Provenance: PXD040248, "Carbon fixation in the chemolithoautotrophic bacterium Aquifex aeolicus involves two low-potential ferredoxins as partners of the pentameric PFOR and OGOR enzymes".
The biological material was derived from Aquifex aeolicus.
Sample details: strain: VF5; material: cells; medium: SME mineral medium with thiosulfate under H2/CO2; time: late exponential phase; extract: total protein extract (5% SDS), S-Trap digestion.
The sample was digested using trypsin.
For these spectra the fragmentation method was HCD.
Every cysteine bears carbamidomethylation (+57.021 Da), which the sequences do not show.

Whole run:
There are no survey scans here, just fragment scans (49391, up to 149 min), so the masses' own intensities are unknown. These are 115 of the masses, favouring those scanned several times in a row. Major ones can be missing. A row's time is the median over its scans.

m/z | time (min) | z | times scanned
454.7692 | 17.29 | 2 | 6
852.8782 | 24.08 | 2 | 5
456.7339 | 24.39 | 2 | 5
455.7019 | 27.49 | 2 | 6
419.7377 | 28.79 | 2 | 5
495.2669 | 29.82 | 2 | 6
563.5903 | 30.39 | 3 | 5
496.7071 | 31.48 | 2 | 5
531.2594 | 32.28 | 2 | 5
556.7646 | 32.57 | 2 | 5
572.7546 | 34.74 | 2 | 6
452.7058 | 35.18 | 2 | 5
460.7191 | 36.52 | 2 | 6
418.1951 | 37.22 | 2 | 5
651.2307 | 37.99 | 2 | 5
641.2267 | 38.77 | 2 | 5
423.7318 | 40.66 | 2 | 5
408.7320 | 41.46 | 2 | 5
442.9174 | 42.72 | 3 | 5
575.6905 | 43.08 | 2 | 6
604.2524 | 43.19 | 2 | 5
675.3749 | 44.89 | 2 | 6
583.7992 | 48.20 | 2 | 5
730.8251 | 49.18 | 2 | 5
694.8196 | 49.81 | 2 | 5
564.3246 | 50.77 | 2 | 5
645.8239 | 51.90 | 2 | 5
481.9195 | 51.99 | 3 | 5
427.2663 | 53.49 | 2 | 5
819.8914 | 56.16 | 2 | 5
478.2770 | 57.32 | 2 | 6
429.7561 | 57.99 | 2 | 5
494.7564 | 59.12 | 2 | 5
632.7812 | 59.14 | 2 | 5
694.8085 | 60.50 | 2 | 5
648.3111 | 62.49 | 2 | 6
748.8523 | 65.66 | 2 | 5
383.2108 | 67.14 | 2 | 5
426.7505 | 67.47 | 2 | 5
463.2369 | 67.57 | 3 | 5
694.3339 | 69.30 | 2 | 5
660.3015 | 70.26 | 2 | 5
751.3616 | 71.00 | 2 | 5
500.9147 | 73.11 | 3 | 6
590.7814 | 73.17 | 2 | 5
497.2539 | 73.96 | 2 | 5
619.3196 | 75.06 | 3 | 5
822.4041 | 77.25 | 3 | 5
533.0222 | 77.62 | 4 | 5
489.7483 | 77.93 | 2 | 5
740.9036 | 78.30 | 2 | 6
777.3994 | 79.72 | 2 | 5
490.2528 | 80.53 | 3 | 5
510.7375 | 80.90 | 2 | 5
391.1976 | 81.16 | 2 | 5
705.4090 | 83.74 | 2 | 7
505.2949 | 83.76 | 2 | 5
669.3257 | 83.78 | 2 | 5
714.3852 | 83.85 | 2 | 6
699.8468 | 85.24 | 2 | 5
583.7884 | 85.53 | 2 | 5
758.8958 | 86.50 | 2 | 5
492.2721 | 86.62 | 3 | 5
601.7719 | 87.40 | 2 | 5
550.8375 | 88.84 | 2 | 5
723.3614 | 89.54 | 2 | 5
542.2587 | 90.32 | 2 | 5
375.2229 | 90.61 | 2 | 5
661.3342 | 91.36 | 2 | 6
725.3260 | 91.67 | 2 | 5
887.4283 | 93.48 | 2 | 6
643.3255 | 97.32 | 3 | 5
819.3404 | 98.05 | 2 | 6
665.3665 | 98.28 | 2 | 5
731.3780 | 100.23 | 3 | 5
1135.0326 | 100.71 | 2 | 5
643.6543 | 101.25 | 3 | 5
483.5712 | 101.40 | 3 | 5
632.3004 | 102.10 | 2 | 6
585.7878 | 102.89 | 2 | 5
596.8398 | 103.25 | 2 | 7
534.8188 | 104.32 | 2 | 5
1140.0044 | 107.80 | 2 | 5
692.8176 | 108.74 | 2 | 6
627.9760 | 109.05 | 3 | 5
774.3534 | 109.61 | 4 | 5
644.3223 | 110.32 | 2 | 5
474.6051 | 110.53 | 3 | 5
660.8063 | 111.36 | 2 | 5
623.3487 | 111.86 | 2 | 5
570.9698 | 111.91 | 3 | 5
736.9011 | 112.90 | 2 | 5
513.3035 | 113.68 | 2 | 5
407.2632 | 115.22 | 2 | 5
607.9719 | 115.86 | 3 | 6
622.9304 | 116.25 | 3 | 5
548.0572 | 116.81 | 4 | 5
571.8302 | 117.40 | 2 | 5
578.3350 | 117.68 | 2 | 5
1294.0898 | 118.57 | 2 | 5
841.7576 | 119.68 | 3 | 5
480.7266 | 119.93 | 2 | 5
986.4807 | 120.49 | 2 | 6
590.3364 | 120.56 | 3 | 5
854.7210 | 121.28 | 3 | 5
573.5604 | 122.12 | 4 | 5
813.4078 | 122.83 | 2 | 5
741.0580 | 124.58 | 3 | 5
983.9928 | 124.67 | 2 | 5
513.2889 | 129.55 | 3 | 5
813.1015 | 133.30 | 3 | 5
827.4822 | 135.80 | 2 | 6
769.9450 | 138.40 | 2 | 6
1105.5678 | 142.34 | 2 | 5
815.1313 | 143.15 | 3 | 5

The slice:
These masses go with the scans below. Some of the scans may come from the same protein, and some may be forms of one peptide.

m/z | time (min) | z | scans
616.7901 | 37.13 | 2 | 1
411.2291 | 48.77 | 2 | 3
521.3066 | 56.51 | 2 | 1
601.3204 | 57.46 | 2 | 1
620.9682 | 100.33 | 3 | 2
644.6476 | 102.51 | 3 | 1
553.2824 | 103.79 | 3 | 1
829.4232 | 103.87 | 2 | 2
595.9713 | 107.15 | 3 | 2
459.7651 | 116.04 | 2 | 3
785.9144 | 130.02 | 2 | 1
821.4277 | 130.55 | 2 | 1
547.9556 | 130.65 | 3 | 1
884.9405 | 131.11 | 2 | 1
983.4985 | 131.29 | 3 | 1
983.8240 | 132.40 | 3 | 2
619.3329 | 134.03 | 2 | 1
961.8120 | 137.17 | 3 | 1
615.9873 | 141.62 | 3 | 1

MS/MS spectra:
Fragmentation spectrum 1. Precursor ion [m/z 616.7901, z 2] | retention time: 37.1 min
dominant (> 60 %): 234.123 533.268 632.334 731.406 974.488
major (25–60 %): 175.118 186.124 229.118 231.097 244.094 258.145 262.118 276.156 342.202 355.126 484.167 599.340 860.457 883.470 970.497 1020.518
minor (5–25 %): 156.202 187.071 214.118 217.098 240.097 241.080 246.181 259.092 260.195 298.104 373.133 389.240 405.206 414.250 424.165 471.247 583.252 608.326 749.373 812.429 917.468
Best hit: EEGGEVVQETR
How sure: 99%
Protein: Aspartyl/glutamyl-tRNA(Asn/Gln) amidotransferase subunit B (gatB, O66766)
Peak labels: 175.118 y1 | 405.206 y3 | 533.268 y4 | 632.334 y5 | 731.406 y6 | 860.457 y7 | 917.468 y8 | 974.488 y9 | 259.092 b2 | 373.133 b4 | 241.080 b2-H2O | 298.104 b3-H2O | 355.126 b4-H2O | 484.167 b5-H2O | 231.097 a2 | 187.071 int(EG) | 229.118 int(EV) | 244.094 int(EGG)

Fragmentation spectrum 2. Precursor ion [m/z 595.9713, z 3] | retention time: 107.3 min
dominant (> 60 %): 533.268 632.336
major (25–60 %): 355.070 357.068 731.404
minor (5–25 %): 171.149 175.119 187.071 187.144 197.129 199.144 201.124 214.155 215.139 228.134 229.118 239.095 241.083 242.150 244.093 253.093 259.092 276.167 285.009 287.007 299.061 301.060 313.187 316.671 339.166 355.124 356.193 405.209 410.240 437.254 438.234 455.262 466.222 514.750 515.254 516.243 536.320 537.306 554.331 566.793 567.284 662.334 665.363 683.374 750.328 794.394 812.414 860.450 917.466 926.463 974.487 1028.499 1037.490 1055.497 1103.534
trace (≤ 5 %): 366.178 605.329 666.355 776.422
Against scan 1, this peptide measures about 553.33 Da heavier. Shared peaks include that scan's y1, y3, y4, y5, y6, y7, y8 and y9. Shifted by that mass: that scan's b2 to 812.414 (b7 here), b4 to 926.463 (b9 here).
Best hit: QINVVEEGGEVVQETR
How sure: 99%
Protein: Aspartyl/glutamyl-tRNA(Asn/Gln) amidotransferase subunit B (gatB, O66766)
Peak labels: 175.119 y1 | 276.167 y2 | 405.209 y3 | 533.268 y4 | 632.336 y5 | 316.671 y5++ | 731.404 y6 | 860.450 y7 | 917.466 y8 | 974.487 y9 | 1103.534 y10 | 242.150 b2 | 356.193 b3 | 455.262 b4 | 554.331 b5 | 683.374 b6 | 812.414 b7 | 926.463 b9 | 1055.497 b10 | 515.254 y4-H2O | 516.243 y4-NH3 | 339.166 b3-NH3 | 437.254 b4-H2O | 438.234 b4-NH3 | 536.320 b5-H2O | 537.306 b5-NH3 | 665.363 b6-H2O | 1037.490 b10-H2O | 214.155 a2 | 171.149 int(VV-CO) | 187.071 int(EG) | 199.144 int(VV) | 201.124 int(VE-CO) | 228.134 int(IN) | 229.118 int(VE) | 241.083 int(EE-H2O) | 244.093 int(EGG) | 259.092 int(EE) | 313.187 int(NVV)

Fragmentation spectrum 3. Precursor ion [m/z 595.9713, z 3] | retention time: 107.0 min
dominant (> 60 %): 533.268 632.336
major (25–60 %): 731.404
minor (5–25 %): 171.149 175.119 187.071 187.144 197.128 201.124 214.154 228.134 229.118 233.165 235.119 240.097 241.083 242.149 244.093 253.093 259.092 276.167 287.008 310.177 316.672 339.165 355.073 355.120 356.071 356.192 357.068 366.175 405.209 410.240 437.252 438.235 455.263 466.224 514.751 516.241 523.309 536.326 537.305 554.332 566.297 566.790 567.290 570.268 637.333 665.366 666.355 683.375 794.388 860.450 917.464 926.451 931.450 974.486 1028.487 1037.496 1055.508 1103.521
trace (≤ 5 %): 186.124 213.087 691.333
Same precursor as scan 2 and at about the same time. The peaks in common include that scan's y4, y5, y5++, y6, y7, y8, y9 and y10.
Best hit: QINVVEEGGEVVQETR
How sure: 99%
Protein: Aspartyl/glutamyl-tRNA(Asn/Gln) amidotransferase subunit B (gatB, O66766)
Peak labels: 175.119 y1 | 276.167 y2 | 405.209 y3 | 533.268 y4 | 632.336 y5 | 316.672 y5++ | 731.404 y6 | 860.450 y7 | 917.464 y8 | 974.486 y9 | 1103.521 y10 | 242.149 b2 | 356.192 b3 | 455.263 b4 | 554.332 b5 | 683.375 b6 | 926.451 b9 | 1055.508 b10 | 516.241 y4-NH3 | 339.165 b3-NH3 | 437.252 b4-H2O | 438.235 b4-NH3 | 536.326 b5-H2O | 537.305 b5-NH3 | 665.366 b6-H2O | 666.355 b6-NH3 | 1037.496 b10-H2O | 214.154 a2 | 187.071 int(EG) | 201.124 int(VE-CO) | 228.134 int(IN) | 229.118 int(VE) | 241.083 int(EE-H2O) | 244.093 int(EGG) | 259.092 int(EE)

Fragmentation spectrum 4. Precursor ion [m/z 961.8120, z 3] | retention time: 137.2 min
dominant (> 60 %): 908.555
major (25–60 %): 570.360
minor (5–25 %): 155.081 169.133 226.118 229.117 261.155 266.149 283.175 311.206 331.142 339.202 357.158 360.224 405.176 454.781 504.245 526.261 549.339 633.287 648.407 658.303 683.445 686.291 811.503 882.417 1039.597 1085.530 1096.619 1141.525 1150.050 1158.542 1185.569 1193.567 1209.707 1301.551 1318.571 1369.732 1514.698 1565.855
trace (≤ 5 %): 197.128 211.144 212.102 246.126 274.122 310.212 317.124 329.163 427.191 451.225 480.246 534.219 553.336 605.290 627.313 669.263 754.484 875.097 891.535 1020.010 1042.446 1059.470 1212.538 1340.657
Best hit: VEFGAEPNTNVCPVCLGMPGALPIVNK
How sure: 99%
Protein: Aspartyl/glutamyl-tRNA(Asn/Gln) amidotransferase subunit B (gatB, O66766)
Peak labels: 261.155 y2 | 360.224 y3 | 570.360 y5 | 683.445 y6 | 754.484 y7 | 811.503 y8 | 908.555 y9 | 454.781 y9++ | 1039.597 y10 | 1096.619 y11 | 1209.707 y12 | 1369.732 y13 | 1565.855 y15 | 229.117 b2 | 504.245 b5 | 633.287 b6 | 1059.470 b10 | 1158.542 b11 | 1318.571 b12 | 1514.698 b14 | 553.336 y5-NH3 | 891.535 y9-NH3 | 1042.446 b10-NH3 | 1141.525 b11-NH3 | 1301.551 b12-NH3 | 605.290 a6 | 155.081 int(PG) | 169.133 int(PV-CO) | 197.128 int(PV) | 211.144 int(LP) | 212.102 int(PN) | 226.118 int(PGA) | 246.126 int(CL-CO) | 274.122 int(CL) | 310.212 int(PIV) | 331.142 int(CLG) | 339.202 int(PGAL) | 357.158 int(VCP) | 405.176 int(EFGA) | 427.191 int(PNTN) | 526.261 int(PNTNV) | 549.339 int(PGALPI) | 658.303 int(PVCLGM) | 686.291 int(PNTNVC)

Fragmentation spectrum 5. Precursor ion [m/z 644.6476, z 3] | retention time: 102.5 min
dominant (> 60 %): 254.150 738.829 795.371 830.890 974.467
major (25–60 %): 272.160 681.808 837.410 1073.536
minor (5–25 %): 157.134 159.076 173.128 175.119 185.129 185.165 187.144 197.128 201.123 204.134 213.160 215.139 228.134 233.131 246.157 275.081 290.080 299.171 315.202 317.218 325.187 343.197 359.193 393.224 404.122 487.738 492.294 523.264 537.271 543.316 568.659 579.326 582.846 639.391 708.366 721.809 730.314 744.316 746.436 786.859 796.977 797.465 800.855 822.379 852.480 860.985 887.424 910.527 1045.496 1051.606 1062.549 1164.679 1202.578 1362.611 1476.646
Best hit: ASLALNCEVHEESVFAR
How sure: 99%
Protein: Aspartyl/glutamyl-tRNA(Asn/Gln) amidotransferase subunit B (gatB, O66766)
Peak labels: 175.119 y1 | 246.157 y2 | 393.224 y3 | 492.294 y4 | 579.326 y5 | 708.366 y6 | 837.410 y7 | 974.467 y8 | 487.738 y8++ | 1073.536 y9 | 537.271 y9++ | 1202.578 y10 | 1362.611 y11 | 681.808 y11++ | 1476.646 y12 | 738.829 y12++ | 795.371 y13++ | 830.890 y14++ | 887.424 y15++ | 159.076 b2 | 272.160 b3 | 343.197 b4 | 730.314 y12-NH3++ | 786.859 y13-NH3++ | 822.379 y14-NH3++ | 254.150 b3-H2O | 325.187 b4-H2O | 315.202 a4 | 157.134 int(LA-CO) | 173.128 int(SL-CO) | 185.129 int(LA) | 201.123 int(SL) | 228.134 int(LN) | 275.081 int(NC) | 290.080 int(CE) | 299.171 int(ALN) | 404.122 int(NCE)

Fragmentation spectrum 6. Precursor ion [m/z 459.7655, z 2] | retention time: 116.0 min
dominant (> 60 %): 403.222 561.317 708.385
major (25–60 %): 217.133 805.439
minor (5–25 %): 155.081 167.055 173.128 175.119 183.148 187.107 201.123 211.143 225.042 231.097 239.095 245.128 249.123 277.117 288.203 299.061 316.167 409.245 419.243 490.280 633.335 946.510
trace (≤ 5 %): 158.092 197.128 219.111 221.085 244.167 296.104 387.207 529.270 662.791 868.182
Best hit: IPFAAMLR
How sure: 99%
Protein: Na(+)/H(+) antiporter (napA2, O67072)
Peak labels: 175.119 y1 | 288.203 y2 | 419.243 y3 | 490.280 y4 | 561.317 y5 | 708.385 y6 | 805.439 y7 | 403.222 y7++ | 211.143 b2 | 158.092 y1-NH3 | 183.148 a2 | 217.133 int(PF-CO) | 219.111 int(FA) | 245.128 int(PF) | 316.167 int(PFA) | 387.207 int(AAML)

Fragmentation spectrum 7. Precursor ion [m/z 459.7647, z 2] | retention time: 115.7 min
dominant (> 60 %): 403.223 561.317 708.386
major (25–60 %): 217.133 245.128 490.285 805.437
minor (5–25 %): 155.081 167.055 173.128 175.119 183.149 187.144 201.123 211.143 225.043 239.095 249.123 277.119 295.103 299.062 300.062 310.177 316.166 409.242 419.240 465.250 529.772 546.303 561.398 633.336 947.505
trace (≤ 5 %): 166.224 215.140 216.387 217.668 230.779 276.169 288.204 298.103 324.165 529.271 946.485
Same precursor as scan 6 and at about the same time. Shared peaks include that scan's y1, y2, y3, y4, y5, y6, y7 and y7++.
Best hit: IPFAAMLR
How sure: 99%
Protein: Na(+)/H(+) antiporter (napA2, O67072)
Peak labels: 175.119 y1 | 288.204 y2 | 419.240 y3 | 490.285 y4 | 561.317 y5 | 708.386 y6 | 805.437 y7 | 403.223 y7++ | 211.143 b2 | 183.149 a2 | 217.133 int(PF-CO) | 245.128 int(PF) | 316.166 int(PFA)

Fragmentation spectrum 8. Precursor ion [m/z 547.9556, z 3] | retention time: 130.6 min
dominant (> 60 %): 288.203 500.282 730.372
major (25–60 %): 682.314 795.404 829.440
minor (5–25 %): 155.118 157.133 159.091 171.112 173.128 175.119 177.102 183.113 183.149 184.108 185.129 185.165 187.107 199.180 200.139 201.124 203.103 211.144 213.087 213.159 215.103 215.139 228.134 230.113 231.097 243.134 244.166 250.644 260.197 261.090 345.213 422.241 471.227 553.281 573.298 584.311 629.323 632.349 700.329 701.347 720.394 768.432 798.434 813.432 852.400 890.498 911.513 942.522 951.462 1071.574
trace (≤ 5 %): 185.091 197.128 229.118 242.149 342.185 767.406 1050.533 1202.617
Best hit: AGTPLMEIVTEPDIR
How sure: 99%
Protein: Aspartyl/glutamyl-tRNA(Asn/Gln) amidotransferase subunit B (gatB, O66766)
Peak labels: 175.119 y1 | 288.203 y2 | 500.282 y4 | 250.644 y4++ | 629.323 y5 | 730.372 y6 | 829.440 y7 | 942.522 y8 | 1071.574 y9 | 1202.617 y10 | 230.113 b3 | 700.329 b7 | 422.241 b5-H2O | 553.281 b6-H2O | 682.314 b7-H2O | 795.404 b8-H2O | 173.128 int(VT-CO) | 183.113 int(VT-H2O) | 183.149 int(PL-CO) | 185.091 int(PD-CO) | 185.165 int(IV-CO) | 201.124 int(VT) | 203.103 int(TE-CO) | 211.144 int(PL) | 213.087 int(PD) | 213.159 int(IV) | 215.139 int(EI-CO) | 229.118 int(DI) | 231.097 int(TE) | 243.134 int(EI) | 261.090 int(ME) | 342.185 int(PLM) | 471.227 int(PLME) | 584.311 int(PLMEI)

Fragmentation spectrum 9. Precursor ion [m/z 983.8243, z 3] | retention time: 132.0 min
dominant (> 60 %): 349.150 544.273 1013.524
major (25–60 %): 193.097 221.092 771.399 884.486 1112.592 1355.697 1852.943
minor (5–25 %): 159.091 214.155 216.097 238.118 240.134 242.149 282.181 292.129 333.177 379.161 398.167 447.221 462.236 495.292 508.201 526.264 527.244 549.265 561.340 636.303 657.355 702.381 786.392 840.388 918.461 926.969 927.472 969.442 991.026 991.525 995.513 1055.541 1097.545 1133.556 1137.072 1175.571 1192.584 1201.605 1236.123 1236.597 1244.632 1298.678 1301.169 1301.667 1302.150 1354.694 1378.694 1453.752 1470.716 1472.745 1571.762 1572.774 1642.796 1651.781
Best hit: GYQISQYEKPLATN[+0.9840]GWVELNLPNGEK
How sure: 99%
Protein: Aspartyl/glutamyl-tRNA(Asn/Gln) amidotransferase subunit B (gatB, O66766)
Peak labels: 333.177 y3 | 447.221 y4 | 544.273 y5 | 657.355 y6 | 771.399 y7 | 884.486 y8 | 1013.524 y9 | 1112.592 y10 | 1298.678 y11 | 1355.697 y12 | 1470.716 y13 | 1571.762 y14 | 786.392 y14++ | 1642.796 y15 | 1852.943 y17 | 926.969 y17++ | 991.026 y18++ | 1055.541 y19++ | 1137.072 y20++ | 1244.632 y22++ | 1301.169 y23++ | 221.092 b2 | 349.150 b3 | 462.236 b4 | 549.265 b5 | 840.388 b7 | 969.442 b8 | 1097.545 b9 | 1378.694 b12 | 1651.781 b15 | 526.264 y5-H2O | 527.244 y5-NH3 | 995.513 y9-H2O | 918.461 y17-NH3++ | 1192.584 y21-NH3++ | 1236.123 y22-NH3++ | 193.097 a2 | 214.155 int(QI-CO) | 216.097 int(SQ) | 242.149 int(QI) | 282.181 int(PLA) | 292.129 int(YQ) | 379.161 int(SQY) | 398.167 int(PNGE) | 508.201 int(SQYE) | 159.091 immonium W | 927.472 y17++ iso1 | 991.525 y18++ iso1 | 1301.667 y23++ iso1 | 1572.774 y14 iso1

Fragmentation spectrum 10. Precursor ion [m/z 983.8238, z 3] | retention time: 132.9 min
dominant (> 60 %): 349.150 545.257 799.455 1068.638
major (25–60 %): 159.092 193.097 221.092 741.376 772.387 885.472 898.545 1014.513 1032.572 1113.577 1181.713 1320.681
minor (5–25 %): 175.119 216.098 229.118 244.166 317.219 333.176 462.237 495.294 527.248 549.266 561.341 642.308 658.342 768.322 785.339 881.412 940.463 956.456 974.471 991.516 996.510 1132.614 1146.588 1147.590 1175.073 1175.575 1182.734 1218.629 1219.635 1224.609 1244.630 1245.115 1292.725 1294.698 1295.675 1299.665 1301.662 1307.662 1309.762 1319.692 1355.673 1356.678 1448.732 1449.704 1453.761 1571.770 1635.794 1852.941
Same precursor as scan 9. A modification may sit on another residue here, which would move the fragments between the two sites. The peaks in common include that scan's b2, b3, b4, b5, y3, y14, y17 and y22++.
Best hit: GYQISQYEKPLATNGWVELNLPN[+0.9840]GEK
How sure: 98%
Protein: Aspartyl/glutamyl-tRNA(Asn/Gln) amidotransferase subunit B (gatB, O66766)
Peak labels: 333.176 y3 | 545.257 y5 | 658.342 y6 | 772.387 y7 | 885.472 y8 | 1014.513 y9 | 1113.577 y10 | 1299.665 y11 | 1356.678 y12 | 1571.770 y14 | 1852.941 y17 | 1244.630 y22++ | 221.092 b2 | 349.150 b3 | 462.237 b4 | 549.266 b5 | 1307.662 b11 | 527.248 y5-H2O | 996.510 y9-H2O | 193.097 a2 | 216.098 int(SQ) | 229.118 int(VE) | 159.092 immonium W

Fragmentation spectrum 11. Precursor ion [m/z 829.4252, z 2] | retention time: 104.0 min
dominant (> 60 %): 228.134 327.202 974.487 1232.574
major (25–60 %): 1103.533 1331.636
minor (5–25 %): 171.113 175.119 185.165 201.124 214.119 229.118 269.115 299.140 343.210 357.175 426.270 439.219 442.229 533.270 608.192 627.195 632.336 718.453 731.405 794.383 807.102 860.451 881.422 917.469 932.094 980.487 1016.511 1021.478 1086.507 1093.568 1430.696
Against scan 2, this peptide measures about 128.06 Da lighter. The peaks in common include that scan's y1, y4, y5, y6, y7, y8, y9 and y10. Moved by the same mass: scan 2's b3 to 228.134 (b2 here), b4 to 327.202 (b3 here), b5 to 426.270 (b4 here).
Best hit: INVVEEGGEVVQETR
How sure: 99%
Protein: Aspartyl/glutamyl-tRNA(Asn/Gln) amidotransferase subunit B (gatB, O66766)
Peak labels: 175.119 y1 | 533.270 y4 | 632.336 y5 | 731.405 y6 | 860.451 y7 | 917.469 y8 | 974.487 y9 | 1103.533 y10 | 1232.574 y11 | 1331.636 y12 | 1430.696 y13 | 228.134 b2 | 327.202 b3 | 426.270 b4 | 1086.507 y10-NH3 | 201.124 int(VE-CO) | 214.119 int(NV) | 229.118 int(VE) | 357.175 int(VQE) | 442.229 int(NVVE)

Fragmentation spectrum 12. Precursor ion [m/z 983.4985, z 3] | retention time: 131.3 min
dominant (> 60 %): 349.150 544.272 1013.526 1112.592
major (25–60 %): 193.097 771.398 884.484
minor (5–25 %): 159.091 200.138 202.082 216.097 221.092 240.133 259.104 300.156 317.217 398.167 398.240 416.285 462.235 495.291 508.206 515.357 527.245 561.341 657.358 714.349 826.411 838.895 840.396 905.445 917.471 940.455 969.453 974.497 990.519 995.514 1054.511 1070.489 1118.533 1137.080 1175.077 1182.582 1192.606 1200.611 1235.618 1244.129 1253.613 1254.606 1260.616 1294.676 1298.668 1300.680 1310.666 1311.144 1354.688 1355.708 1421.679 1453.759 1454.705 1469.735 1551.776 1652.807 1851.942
Against scan 10, the neutral mass is about 0.98 Da lighter. Recurring here: scan 10's b2, b3 and b4. Shifted by that mass: scan 10's y5 to 544.272, y6 to 657.358, y7 to 771.398, y8 to 884.484, y9 to 1013.526.
Best hit: GYQISQYEKPLATNGWVELNLPNGEK
How sure: 99%
Protein: Aspartyl/glutamyl-tRNA(Asn/Gln) amidotransferase subunit B (gatB, O66766)
Peak labels: 544.272 y5 | 657.358 y6 | 771.398 y7 | 884.484 y8 | 1013.526 y9 | 1112.592 y10 | 1298.668 y11 | 1469.735 y13 | 1851.942 y17 | 1200.611 y21++ | 1244.129 y22++ | 1300.680 y23++ | 221.092 b2 | 349.150 b3 | 462.235 b4 | 840.396 b7 | 527.245 y5-NH3 | 995.514 y9-H2O | 917.471 y17-H2O++ | 1235.618 y22-NH3++ | 193.097 a2 | 216.097 int(SQ) | 398.167 int(PNGE) | 508.206 int(SQYE) | 159.091 immonium W

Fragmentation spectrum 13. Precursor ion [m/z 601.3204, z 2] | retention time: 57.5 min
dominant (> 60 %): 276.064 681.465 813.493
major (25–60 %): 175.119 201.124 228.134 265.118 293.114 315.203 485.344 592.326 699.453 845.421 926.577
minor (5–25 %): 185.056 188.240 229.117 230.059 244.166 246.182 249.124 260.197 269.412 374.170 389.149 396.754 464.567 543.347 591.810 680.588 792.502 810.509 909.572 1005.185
Best hit: CDINVSIRPK
How sure: 90%
Protein: Aspartyl/glutamyl-tRNA(Asn/Gln) amidotransferase subunit B (gatB, O66766)
Peak labels: 244.166 y2 | 699.453 y6 | 813.493 y7 | 926.577 y8 | 276.064 b2 | 389.149 b3
Looks chimeric with: EYVEPVPIKK/2 at m/z 601.34, with 293.114 b2 | 485.344 y4 | 681.465 y6 | 810.509 y7 | 909.572 y8

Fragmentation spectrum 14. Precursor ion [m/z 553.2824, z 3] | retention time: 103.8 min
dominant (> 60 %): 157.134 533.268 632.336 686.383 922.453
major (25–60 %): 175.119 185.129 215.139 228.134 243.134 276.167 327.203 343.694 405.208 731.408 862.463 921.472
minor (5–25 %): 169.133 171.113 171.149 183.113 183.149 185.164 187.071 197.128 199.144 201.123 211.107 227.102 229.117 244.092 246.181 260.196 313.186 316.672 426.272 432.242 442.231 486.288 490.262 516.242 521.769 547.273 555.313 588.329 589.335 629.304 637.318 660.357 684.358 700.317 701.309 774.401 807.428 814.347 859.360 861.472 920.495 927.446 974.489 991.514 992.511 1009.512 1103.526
Same neutral mass as scan 11, at another charge and at about the same time. Recurring here: that scan's b3, b4, y1, y4, y5, y6, y9 and y10.
Best hit: INVVEEGGEVVQETR
How sure: 99%
Protein: Aspartyl/glutamyl-tRNA(Asn/Gln) amidotransferase subunit B (gatB, O66766)
Peak labels: 175.119 y1 | 276.167 y2 | 405.208 y3 | 533.268 y4 | 632.336 y5 | 316.672 y5++ | 731.408 y6 | 974.489 y9 | 1103.526 y10 | 228.134 b2 | 327.203 b3 | 426.272 b4 | 555.313 b5 | 684.358 b6 | 927.446 b9 | 516.242 y4-NH3 | 211.107 b2-NH3 | 244.092 int(EGG) | 313.186 int(NVV) | 442.231 int(NVVE)

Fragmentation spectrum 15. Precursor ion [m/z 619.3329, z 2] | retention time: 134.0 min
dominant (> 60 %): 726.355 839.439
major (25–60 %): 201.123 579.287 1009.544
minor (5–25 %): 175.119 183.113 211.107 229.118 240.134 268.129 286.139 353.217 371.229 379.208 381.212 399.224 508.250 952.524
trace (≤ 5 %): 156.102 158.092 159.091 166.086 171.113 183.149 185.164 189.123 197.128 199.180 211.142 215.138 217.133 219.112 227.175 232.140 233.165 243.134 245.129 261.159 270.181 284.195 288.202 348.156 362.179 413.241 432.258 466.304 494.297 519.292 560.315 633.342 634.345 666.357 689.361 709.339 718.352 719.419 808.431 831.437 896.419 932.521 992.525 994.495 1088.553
Best hit: EVGLIFAEFGR
How sure: 99%
Protein: Na(+)/H(+) antiporter (napA2, O67072)
Peak labels: 175.119 y1 | 232.140 y2 | 379.208 y3 | 508.250 y4 | 579.287 y5 | 726.355 y6 | 839.439 y7 | 952.524 y8 | 1009.544 y9 | 229.118 b2 | 286.139 b3 | 399.224 b4 | 158.092 y1-NH3 | 362.179 y3-NH3 | 992.525 y9-NH3 | 211.107 b2-H2O | 268.129 b3-H2O | 381.212 b4-H2O | 494.297 b5-H2O | 201.123 a2 | 371.229 a4 | 171.113 int(GL) | 199.180 int(LI-CO) | 219.112 int(FA) | 227.175 int(LI) | 233.165 int(IF-CO) | 261.159 int(IF) | 270.181 int(VGL) | 284.195 int(GLI) | 348.156 int(FAE)

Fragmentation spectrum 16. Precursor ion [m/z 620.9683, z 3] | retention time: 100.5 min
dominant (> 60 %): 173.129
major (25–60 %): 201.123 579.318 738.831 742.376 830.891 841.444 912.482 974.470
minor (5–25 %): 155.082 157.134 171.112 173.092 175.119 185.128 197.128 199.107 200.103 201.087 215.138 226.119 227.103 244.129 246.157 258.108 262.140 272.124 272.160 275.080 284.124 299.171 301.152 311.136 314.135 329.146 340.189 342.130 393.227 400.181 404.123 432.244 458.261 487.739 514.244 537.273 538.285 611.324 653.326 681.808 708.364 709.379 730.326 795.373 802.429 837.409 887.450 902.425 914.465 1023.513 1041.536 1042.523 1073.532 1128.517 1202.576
Relative to scan 5, this peptide measures about 71.04 Da lighter. The peaks in common include scan 5's y8++, y9, y9++, y10, y11++, y12++, y13++ and y14++. Shifted by that mass: scan 5's b3 to 201.123 (b2 here), b4 to 272.160 (b3 here).
Best hit: SLALNCEVHEESVFAR
How sure: 99%
Protein: Aspartyl/glutamyl-tRNA(Asn/Gln) amidotransferase subunit B (gatB, O66766)
Peak labels: 175.119 y1 | 246.157 y2 | 393.227 y3 | 579.318 y5 | 708.364 y6 | 837.409 y7 | 974.470 y8 | 487.739 y8++ | 1073.532 y9 | 537.273 y9++ | 1202.576 y10 | 681.808 y11++ | 738.831 y12++ | 795.373 y13++ | 830.891 y14++ | 201.123 b2 | 272.160 b3 | 730.326 y12-NH3++ | 173.129 a2 | 157.134 int(LA-CO) | 185.128 int(LA) | 275.080 int(NC) | 299.171 int(ALN) | 404.123 int(NCE)

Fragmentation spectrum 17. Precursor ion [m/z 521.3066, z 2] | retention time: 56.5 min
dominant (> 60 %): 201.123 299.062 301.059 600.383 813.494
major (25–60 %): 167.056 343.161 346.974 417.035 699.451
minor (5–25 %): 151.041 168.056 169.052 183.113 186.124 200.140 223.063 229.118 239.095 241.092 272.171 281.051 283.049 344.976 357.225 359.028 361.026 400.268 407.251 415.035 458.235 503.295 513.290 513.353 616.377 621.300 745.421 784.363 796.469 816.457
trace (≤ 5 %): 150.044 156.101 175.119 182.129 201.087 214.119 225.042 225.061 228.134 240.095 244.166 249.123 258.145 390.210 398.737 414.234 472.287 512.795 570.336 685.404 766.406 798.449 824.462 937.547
Relative to scan 13, this peptide measures about 160.03 Da lighter. Shared peaks include scan 13's y2, y6 and y7. Shifted by that mass: that scan's b3 to 229.118 (b2 here).
Best hit: DINVSIRPK
How sure: 99%
Protein: Aspartyl/glutamyl-tRNA(Asn/Gln) amidotransferase subunit B (gatB, O66766)
Peak labels: 244.166 y2 | 400.268 y3 | 513.353 y4 | 600.383 y5 | 699.451 y6 | 813.494 y7 | 407.251 y7++ | 229.118 b2 | 343.161 b3 | 798.449 b7 | 796.469 y7-NH3 | 398.737 y7-NH3++ | 201.123 a2 | 512.795 precursor-NH3++ | 357.225 int(SIR) | 414.234 int(INVS)

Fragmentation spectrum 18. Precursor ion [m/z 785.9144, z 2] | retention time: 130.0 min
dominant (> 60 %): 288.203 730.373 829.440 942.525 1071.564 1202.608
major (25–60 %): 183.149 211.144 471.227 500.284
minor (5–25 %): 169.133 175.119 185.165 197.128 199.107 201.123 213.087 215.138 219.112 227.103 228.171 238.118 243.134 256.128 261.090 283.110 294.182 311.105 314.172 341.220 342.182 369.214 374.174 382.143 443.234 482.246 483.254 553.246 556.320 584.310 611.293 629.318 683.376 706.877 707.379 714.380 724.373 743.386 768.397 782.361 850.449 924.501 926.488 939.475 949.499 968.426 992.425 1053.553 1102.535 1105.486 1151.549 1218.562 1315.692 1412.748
Relative to scan 8, this peptide measures about 71.03 Da lighter. Shared peaks include that scan's y2, y4, y5, y6, y7, y8, y9 and y10.
Best hit: GTPLMEIVTEPDIR
How sure: 99%
Protein: Aspartyl/glutamyl-tRNA(Asn/Gln) amidotransferase subunit B (gatB, O66766)
Peak labels: 175.119 y1 | 288.203 y2 | 500.284 y4 | 629.318 y5 | 730.373 y6 | 829.440 y7 | 942.525 y8 | 1071.564 y9 | 1202.608 y10 | 1315.692 y11 | 1412.748 y12 | 706.877 y12++ | 256.128 b3 | 369.214 b4 | 483.254 y4-NH3 | 1053.553 y9-H2O | 238.118 b3-H2O | 482.246 b5-H2O | 611.293 b6-H2O | 724.373 b7-H2O | 341.220 a4 | 183.149 int(PL-CO) | 199.107 int(TP) | 201.123 int(VT) | 211.144 int(PL) | 213.087 int(PD) | 215.138 int(EI-CO) | 227.103 int(EP) | 243.134 int(EI) | 261.090 int(ME) | 342.182 int(PLM) | 374.174 int(LME) | 443.234 int(TPLM) | 471.227 int(PLME) | 584.310 int(PLMEI) | 683.376 int(PLMEIV) | 707.379 y12++ iso1

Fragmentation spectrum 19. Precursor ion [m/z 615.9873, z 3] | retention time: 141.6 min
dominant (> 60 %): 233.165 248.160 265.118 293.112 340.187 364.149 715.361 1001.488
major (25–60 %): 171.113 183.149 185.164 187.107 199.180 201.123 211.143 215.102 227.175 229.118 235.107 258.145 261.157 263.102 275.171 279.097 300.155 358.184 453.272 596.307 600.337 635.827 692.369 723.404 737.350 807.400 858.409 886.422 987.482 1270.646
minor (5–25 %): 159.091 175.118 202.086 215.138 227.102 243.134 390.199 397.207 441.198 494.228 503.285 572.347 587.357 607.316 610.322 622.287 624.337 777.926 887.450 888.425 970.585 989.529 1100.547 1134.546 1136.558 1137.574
Best hit: YEAVIGLEIHVQMDTK
How sure: 99%
Protein: Aspartyl/glutamyl-tRNA(Asn/Gln) amidotransferase subunit B (gatB, O66766)
Peak labels: 248.160 y2 | 494.228 y4 | 622.287 y5 | 858.409 y7 | 1100.547 y9 | 607.316 y10++ | 1270.646 y11 | 635.827 y11++ | 692.369 y12++ | 293.112 b2 | 364.149 b3 | 265.118 a2 | 300.155 int(EAV)
Looks chimeric with: IFPLEIFTGNPDLDQK/3 at m/z 616.32, with 275.171 y2 | 390.199 y3 | 503.285 y4 | 600.337 b5 | 715.361 y6 | 886.422 y8 | 1134.546 y10

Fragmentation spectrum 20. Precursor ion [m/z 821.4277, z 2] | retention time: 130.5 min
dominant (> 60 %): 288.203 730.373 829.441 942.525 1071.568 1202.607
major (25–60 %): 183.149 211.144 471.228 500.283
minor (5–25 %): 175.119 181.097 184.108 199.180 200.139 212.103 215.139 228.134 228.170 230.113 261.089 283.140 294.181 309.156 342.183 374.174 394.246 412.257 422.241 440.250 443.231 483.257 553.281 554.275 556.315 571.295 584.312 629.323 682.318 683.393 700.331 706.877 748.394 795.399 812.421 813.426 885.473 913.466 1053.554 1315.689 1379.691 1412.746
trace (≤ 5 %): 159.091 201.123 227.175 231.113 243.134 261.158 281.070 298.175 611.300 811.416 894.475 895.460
The same neutral mass as scan 8, in a different charge state and at about the same time. The peaks in common include that scan's y2, y4, y5, y6, y7, y8, y9 and y10.
Best hit: AGTPLMEIVTEPDIR
How sure: 99%
Protein: Aspartyl/glutamyl-tRNA(Asn/Gln) amidotransferase subunit B (gatB, O66766)
Peak labels: 175.119 y1 | 288.203 y2 | 500.283 y4 | 629.323 y5 | 730.373 y6 | 829.441 y7 | 942.525 y8 | 1071.568 y9 | 1202.607 y10 | 1315.689 y11 | 1412.746 y12 | 706.877 y12++ | 230.113 b3 | 440.250 b5 | 571.295 b6 | 700.331 b7 | 483.257 y4-NH3 | 1053.554 y9-H2O | 748.394 y13-H2O++ | 212.103 b3-H2O | 309.156 b4-H2O | 422.241 b5-H2O | 553.281 b6-H2O | 682.318 b7-H2O | 795.399 b8-H2O | 894.475 b9-H2O | 412.257 a5 | 812.421 precursor-H2O++ | 183.149 int(PL-CO) | 201.123 int(VT) | 211.144 int(PL) | 215.139 int(EI-CO) | 243.134 int(EI) | 261.089 int(ME) | 342.183 int(PLM) | 374.174 int(LME) | 443.231 int(TPLM) | 471.228 int(PLME) | 584.312 int(PLMEI)

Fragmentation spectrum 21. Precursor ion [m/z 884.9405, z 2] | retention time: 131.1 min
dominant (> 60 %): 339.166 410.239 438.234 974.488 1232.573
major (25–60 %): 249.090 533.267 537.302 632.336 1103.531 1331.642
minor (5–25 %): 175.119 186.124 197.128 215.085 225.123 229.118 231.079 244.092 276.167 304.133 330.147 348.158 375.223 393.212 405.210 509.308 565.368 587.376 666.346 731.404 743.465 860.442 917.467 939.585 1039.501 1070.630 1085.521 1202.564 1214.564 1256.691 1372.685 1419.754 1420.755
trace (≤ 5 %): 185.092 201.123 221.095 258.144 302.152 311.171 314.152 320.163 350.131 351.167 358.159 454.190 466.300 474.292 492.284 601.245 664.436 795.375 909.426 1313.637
Compared with scan 2, this peptide measures about 17.03 Da lighter. Recurring here: scan 2's y3, y4, y5, y6, y7, y8, y9 and y10. Shifted by that mass: scan 2's b2 to 225.123, b3 to 339.166, b4 to 438.234, b5 to 537.302, b6 to 666.346.
Best hit: [-17.0265]-QINVVEEGGEVVQETR
How sure: 99%
Protein: Aspartyl/glutamyl-tRNA(Asn/Gln) amidotransferase subunit B (gatB, O66766)
Peak labels: 175.119 y1 | 276.167 y2 | 405.210 y3 | 533.267 y4 | 632.336 y5 | 731.404 y6 | 860.442 y7 | 917.467 y8 | 974.488 y9 | 1103.531 y10 | 1232.573 y11 | 1331.642 y12 | 225.123 b2 | 339.166 b3 | 438.234 b4 | 537.302 b5 | 666.346 b6 | 909.426 b9 | 1085.521 y10-H2O | 1214.564 y11-H2O | 1313.637 y12-H2O | 197.128 a2 | 311.171 a3 | 410.239 a4 | 509.308 a5 | 201.123 int(VE-CO) | 229.118 int(VE) | 244.092 int(EGG) | 358.159 int(VEE)
Looks chimeric with: M[+15.9949]TVYGEMPVGVLVVEK/2 at m/z 883.96, with 249.090 b2 | 348.158 b3 | 375.223 y3 | 474.292 y4 | 587.376 y5 | 743.465 y7 | 939.585 y9 | 1070.630 y10 | 1256.691 y12 | 1419.754 y13

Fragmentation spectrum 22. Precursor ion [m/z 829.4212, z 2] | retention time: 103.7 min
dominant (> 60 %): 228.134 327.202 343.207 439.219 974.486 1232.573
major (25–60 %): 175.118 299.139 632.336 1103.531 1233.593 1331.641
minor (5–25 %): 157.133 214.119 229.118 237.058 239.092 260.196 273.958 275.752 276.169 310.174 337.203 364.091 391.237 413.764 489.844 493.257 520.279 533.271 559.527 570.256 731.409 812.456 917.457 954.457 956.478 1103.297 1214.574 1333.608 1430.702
Same neutral mass as scan 14, at another charge and at about the same time. The peaks in common include that scan's b3, y1, y2, y4, y5, y6, y9 and y10.
Best hit: INVVEEGGEVVQETR
How sure: 99%
Protein: Aspartyl/glutamyl-tRNA(Asn/Gln) amidotransferase subunit B (gatB, O66766)
Peak labels: 175.118 y1 | 276.169 y2 | 533.271 y4 | 632.336 y5 | 731.409 y6 | 917.457 y8 | 974.486 y9 | 1103.531 y10 | 1232.573 y11 | 1331.641 y12 | 1430.702 y13 | 228.134 b2 | 327.202 b3 | 956.478 y9-H2O | 1214.574 y11-H2O | 310.174 b3-NH3 | 214.119 int(NV) | 229.118 int(VE)

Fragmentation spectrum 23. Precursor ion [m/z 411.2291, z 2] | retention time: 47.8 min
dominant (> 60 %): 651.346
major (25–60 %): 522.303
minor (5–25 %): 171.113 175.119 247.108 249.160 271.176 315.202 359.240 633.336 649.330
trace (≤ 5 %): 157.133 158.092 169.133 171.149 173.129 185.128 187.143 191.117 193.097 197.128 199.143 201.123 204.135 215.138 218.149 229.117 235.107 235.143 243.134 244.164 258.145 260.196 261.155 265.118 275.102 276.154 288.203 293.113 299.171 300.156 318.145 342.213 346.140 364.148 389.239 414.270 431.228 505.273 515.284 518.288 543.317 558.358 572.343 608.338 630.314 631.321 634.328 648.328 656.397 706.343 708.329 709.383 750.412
Best hit: AVEYAIR
How sure: 99%
Protein: Aspartyl/glutamyl-tRNA(Asn/Gln) amidotransferase subunit B (gatB, O66766)
Peak labels: 175.119 y1 | 288.203 y2 | 359.240 y3 | 522.303 y4 | 651.346 y5 | 750.412 y6 | 171.113 b2 | 300.156 b3 | 158.092 y1-NH3 | 271.176 y2-NH3 | 342.213 y3-NH3 | 505.273 y4-NH3 | 633.336 y5-H2O | 157.133 int(AI-CO) | 185.128 int(AI) | 201.123 int(VE-CO) | 229.117 int(VE) | 235.107 int(YA) | 265.118 int(EY-CO) | 275.102 int(EY-H2O) | 293.113 int(EY) | 346.140 int(EYA-H2O) | 364.148 int(EYA)

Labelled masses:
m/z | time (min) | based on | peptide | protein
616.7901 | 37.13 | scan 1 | EEGGEVVQETR | gatB
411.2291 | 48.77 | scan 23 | AVEYAIR | gatB
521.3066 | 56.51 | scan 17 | DINVSIRPK | gatB
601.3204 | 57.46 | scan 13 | CDINVSIRPK | gatB
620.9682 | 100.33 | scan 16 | SLALNCEVHEESVFAR | gatB
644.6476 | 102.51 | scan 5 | ASLALNCEVHEESVFAR | gatB
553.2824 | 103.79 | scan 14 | INVVEEGGEVVQETR | gatB
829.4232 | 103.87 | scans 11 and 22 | INVVEEGGEVVQETR | gatB
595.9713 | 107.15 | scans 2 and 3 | QINVVEEGGEVVQETR | gatB
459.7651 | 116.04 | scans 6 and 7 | IPFAAMLR | napA2
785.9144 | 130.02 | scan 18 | GTPLMEIVTEPDIR | gatB
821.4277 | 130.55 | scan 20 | AGTPLMEIVTEPDIR | gatB
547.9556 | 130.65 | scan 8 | AGTPLMEIVTEPDIR | gatB
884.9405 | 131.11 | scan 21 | [-17.0265]-QINVVEEGGEVVQETR | gatB
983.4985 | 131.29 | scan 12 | GYQISQYEKPLATNGWVELNLPNGEK | gatB
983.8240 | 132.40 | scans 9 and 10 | GYQISQYEKPLATN[+0.9840]GWVELNLPNGEK | gatB
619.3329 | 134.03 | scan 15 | EVGLIFAEFGR | napA2
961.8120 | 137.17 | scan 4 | VEFGAEPNTNVCPVCLGMPGALPIVNK | gatB
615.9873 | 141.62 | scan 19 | YEAVIGLEIHVQMDTK | gatB

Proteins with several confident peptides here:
- Scans 1, 2, 3, 4, 5, 8, 9, 10, 11, 12, 13, 14, 16, 17, 18, 19, 20, 21, 22 and 23: 13 peptides of Aspartyl/glutamyl-tRNA(Asn/Gln) amidotransferase subunit B (gatB, O66766). These scans cover residues 5-20, 29-55, 57-80, 91-116, 147-161, 194-203 and 234-249 of its 478 residues.
- Scans 6, 7 and 15: 2 peptides of Na(+)/H(+) antiporter (napA2, O67072). These scans cover residues 271-278 and 363-373 of its 408 residues.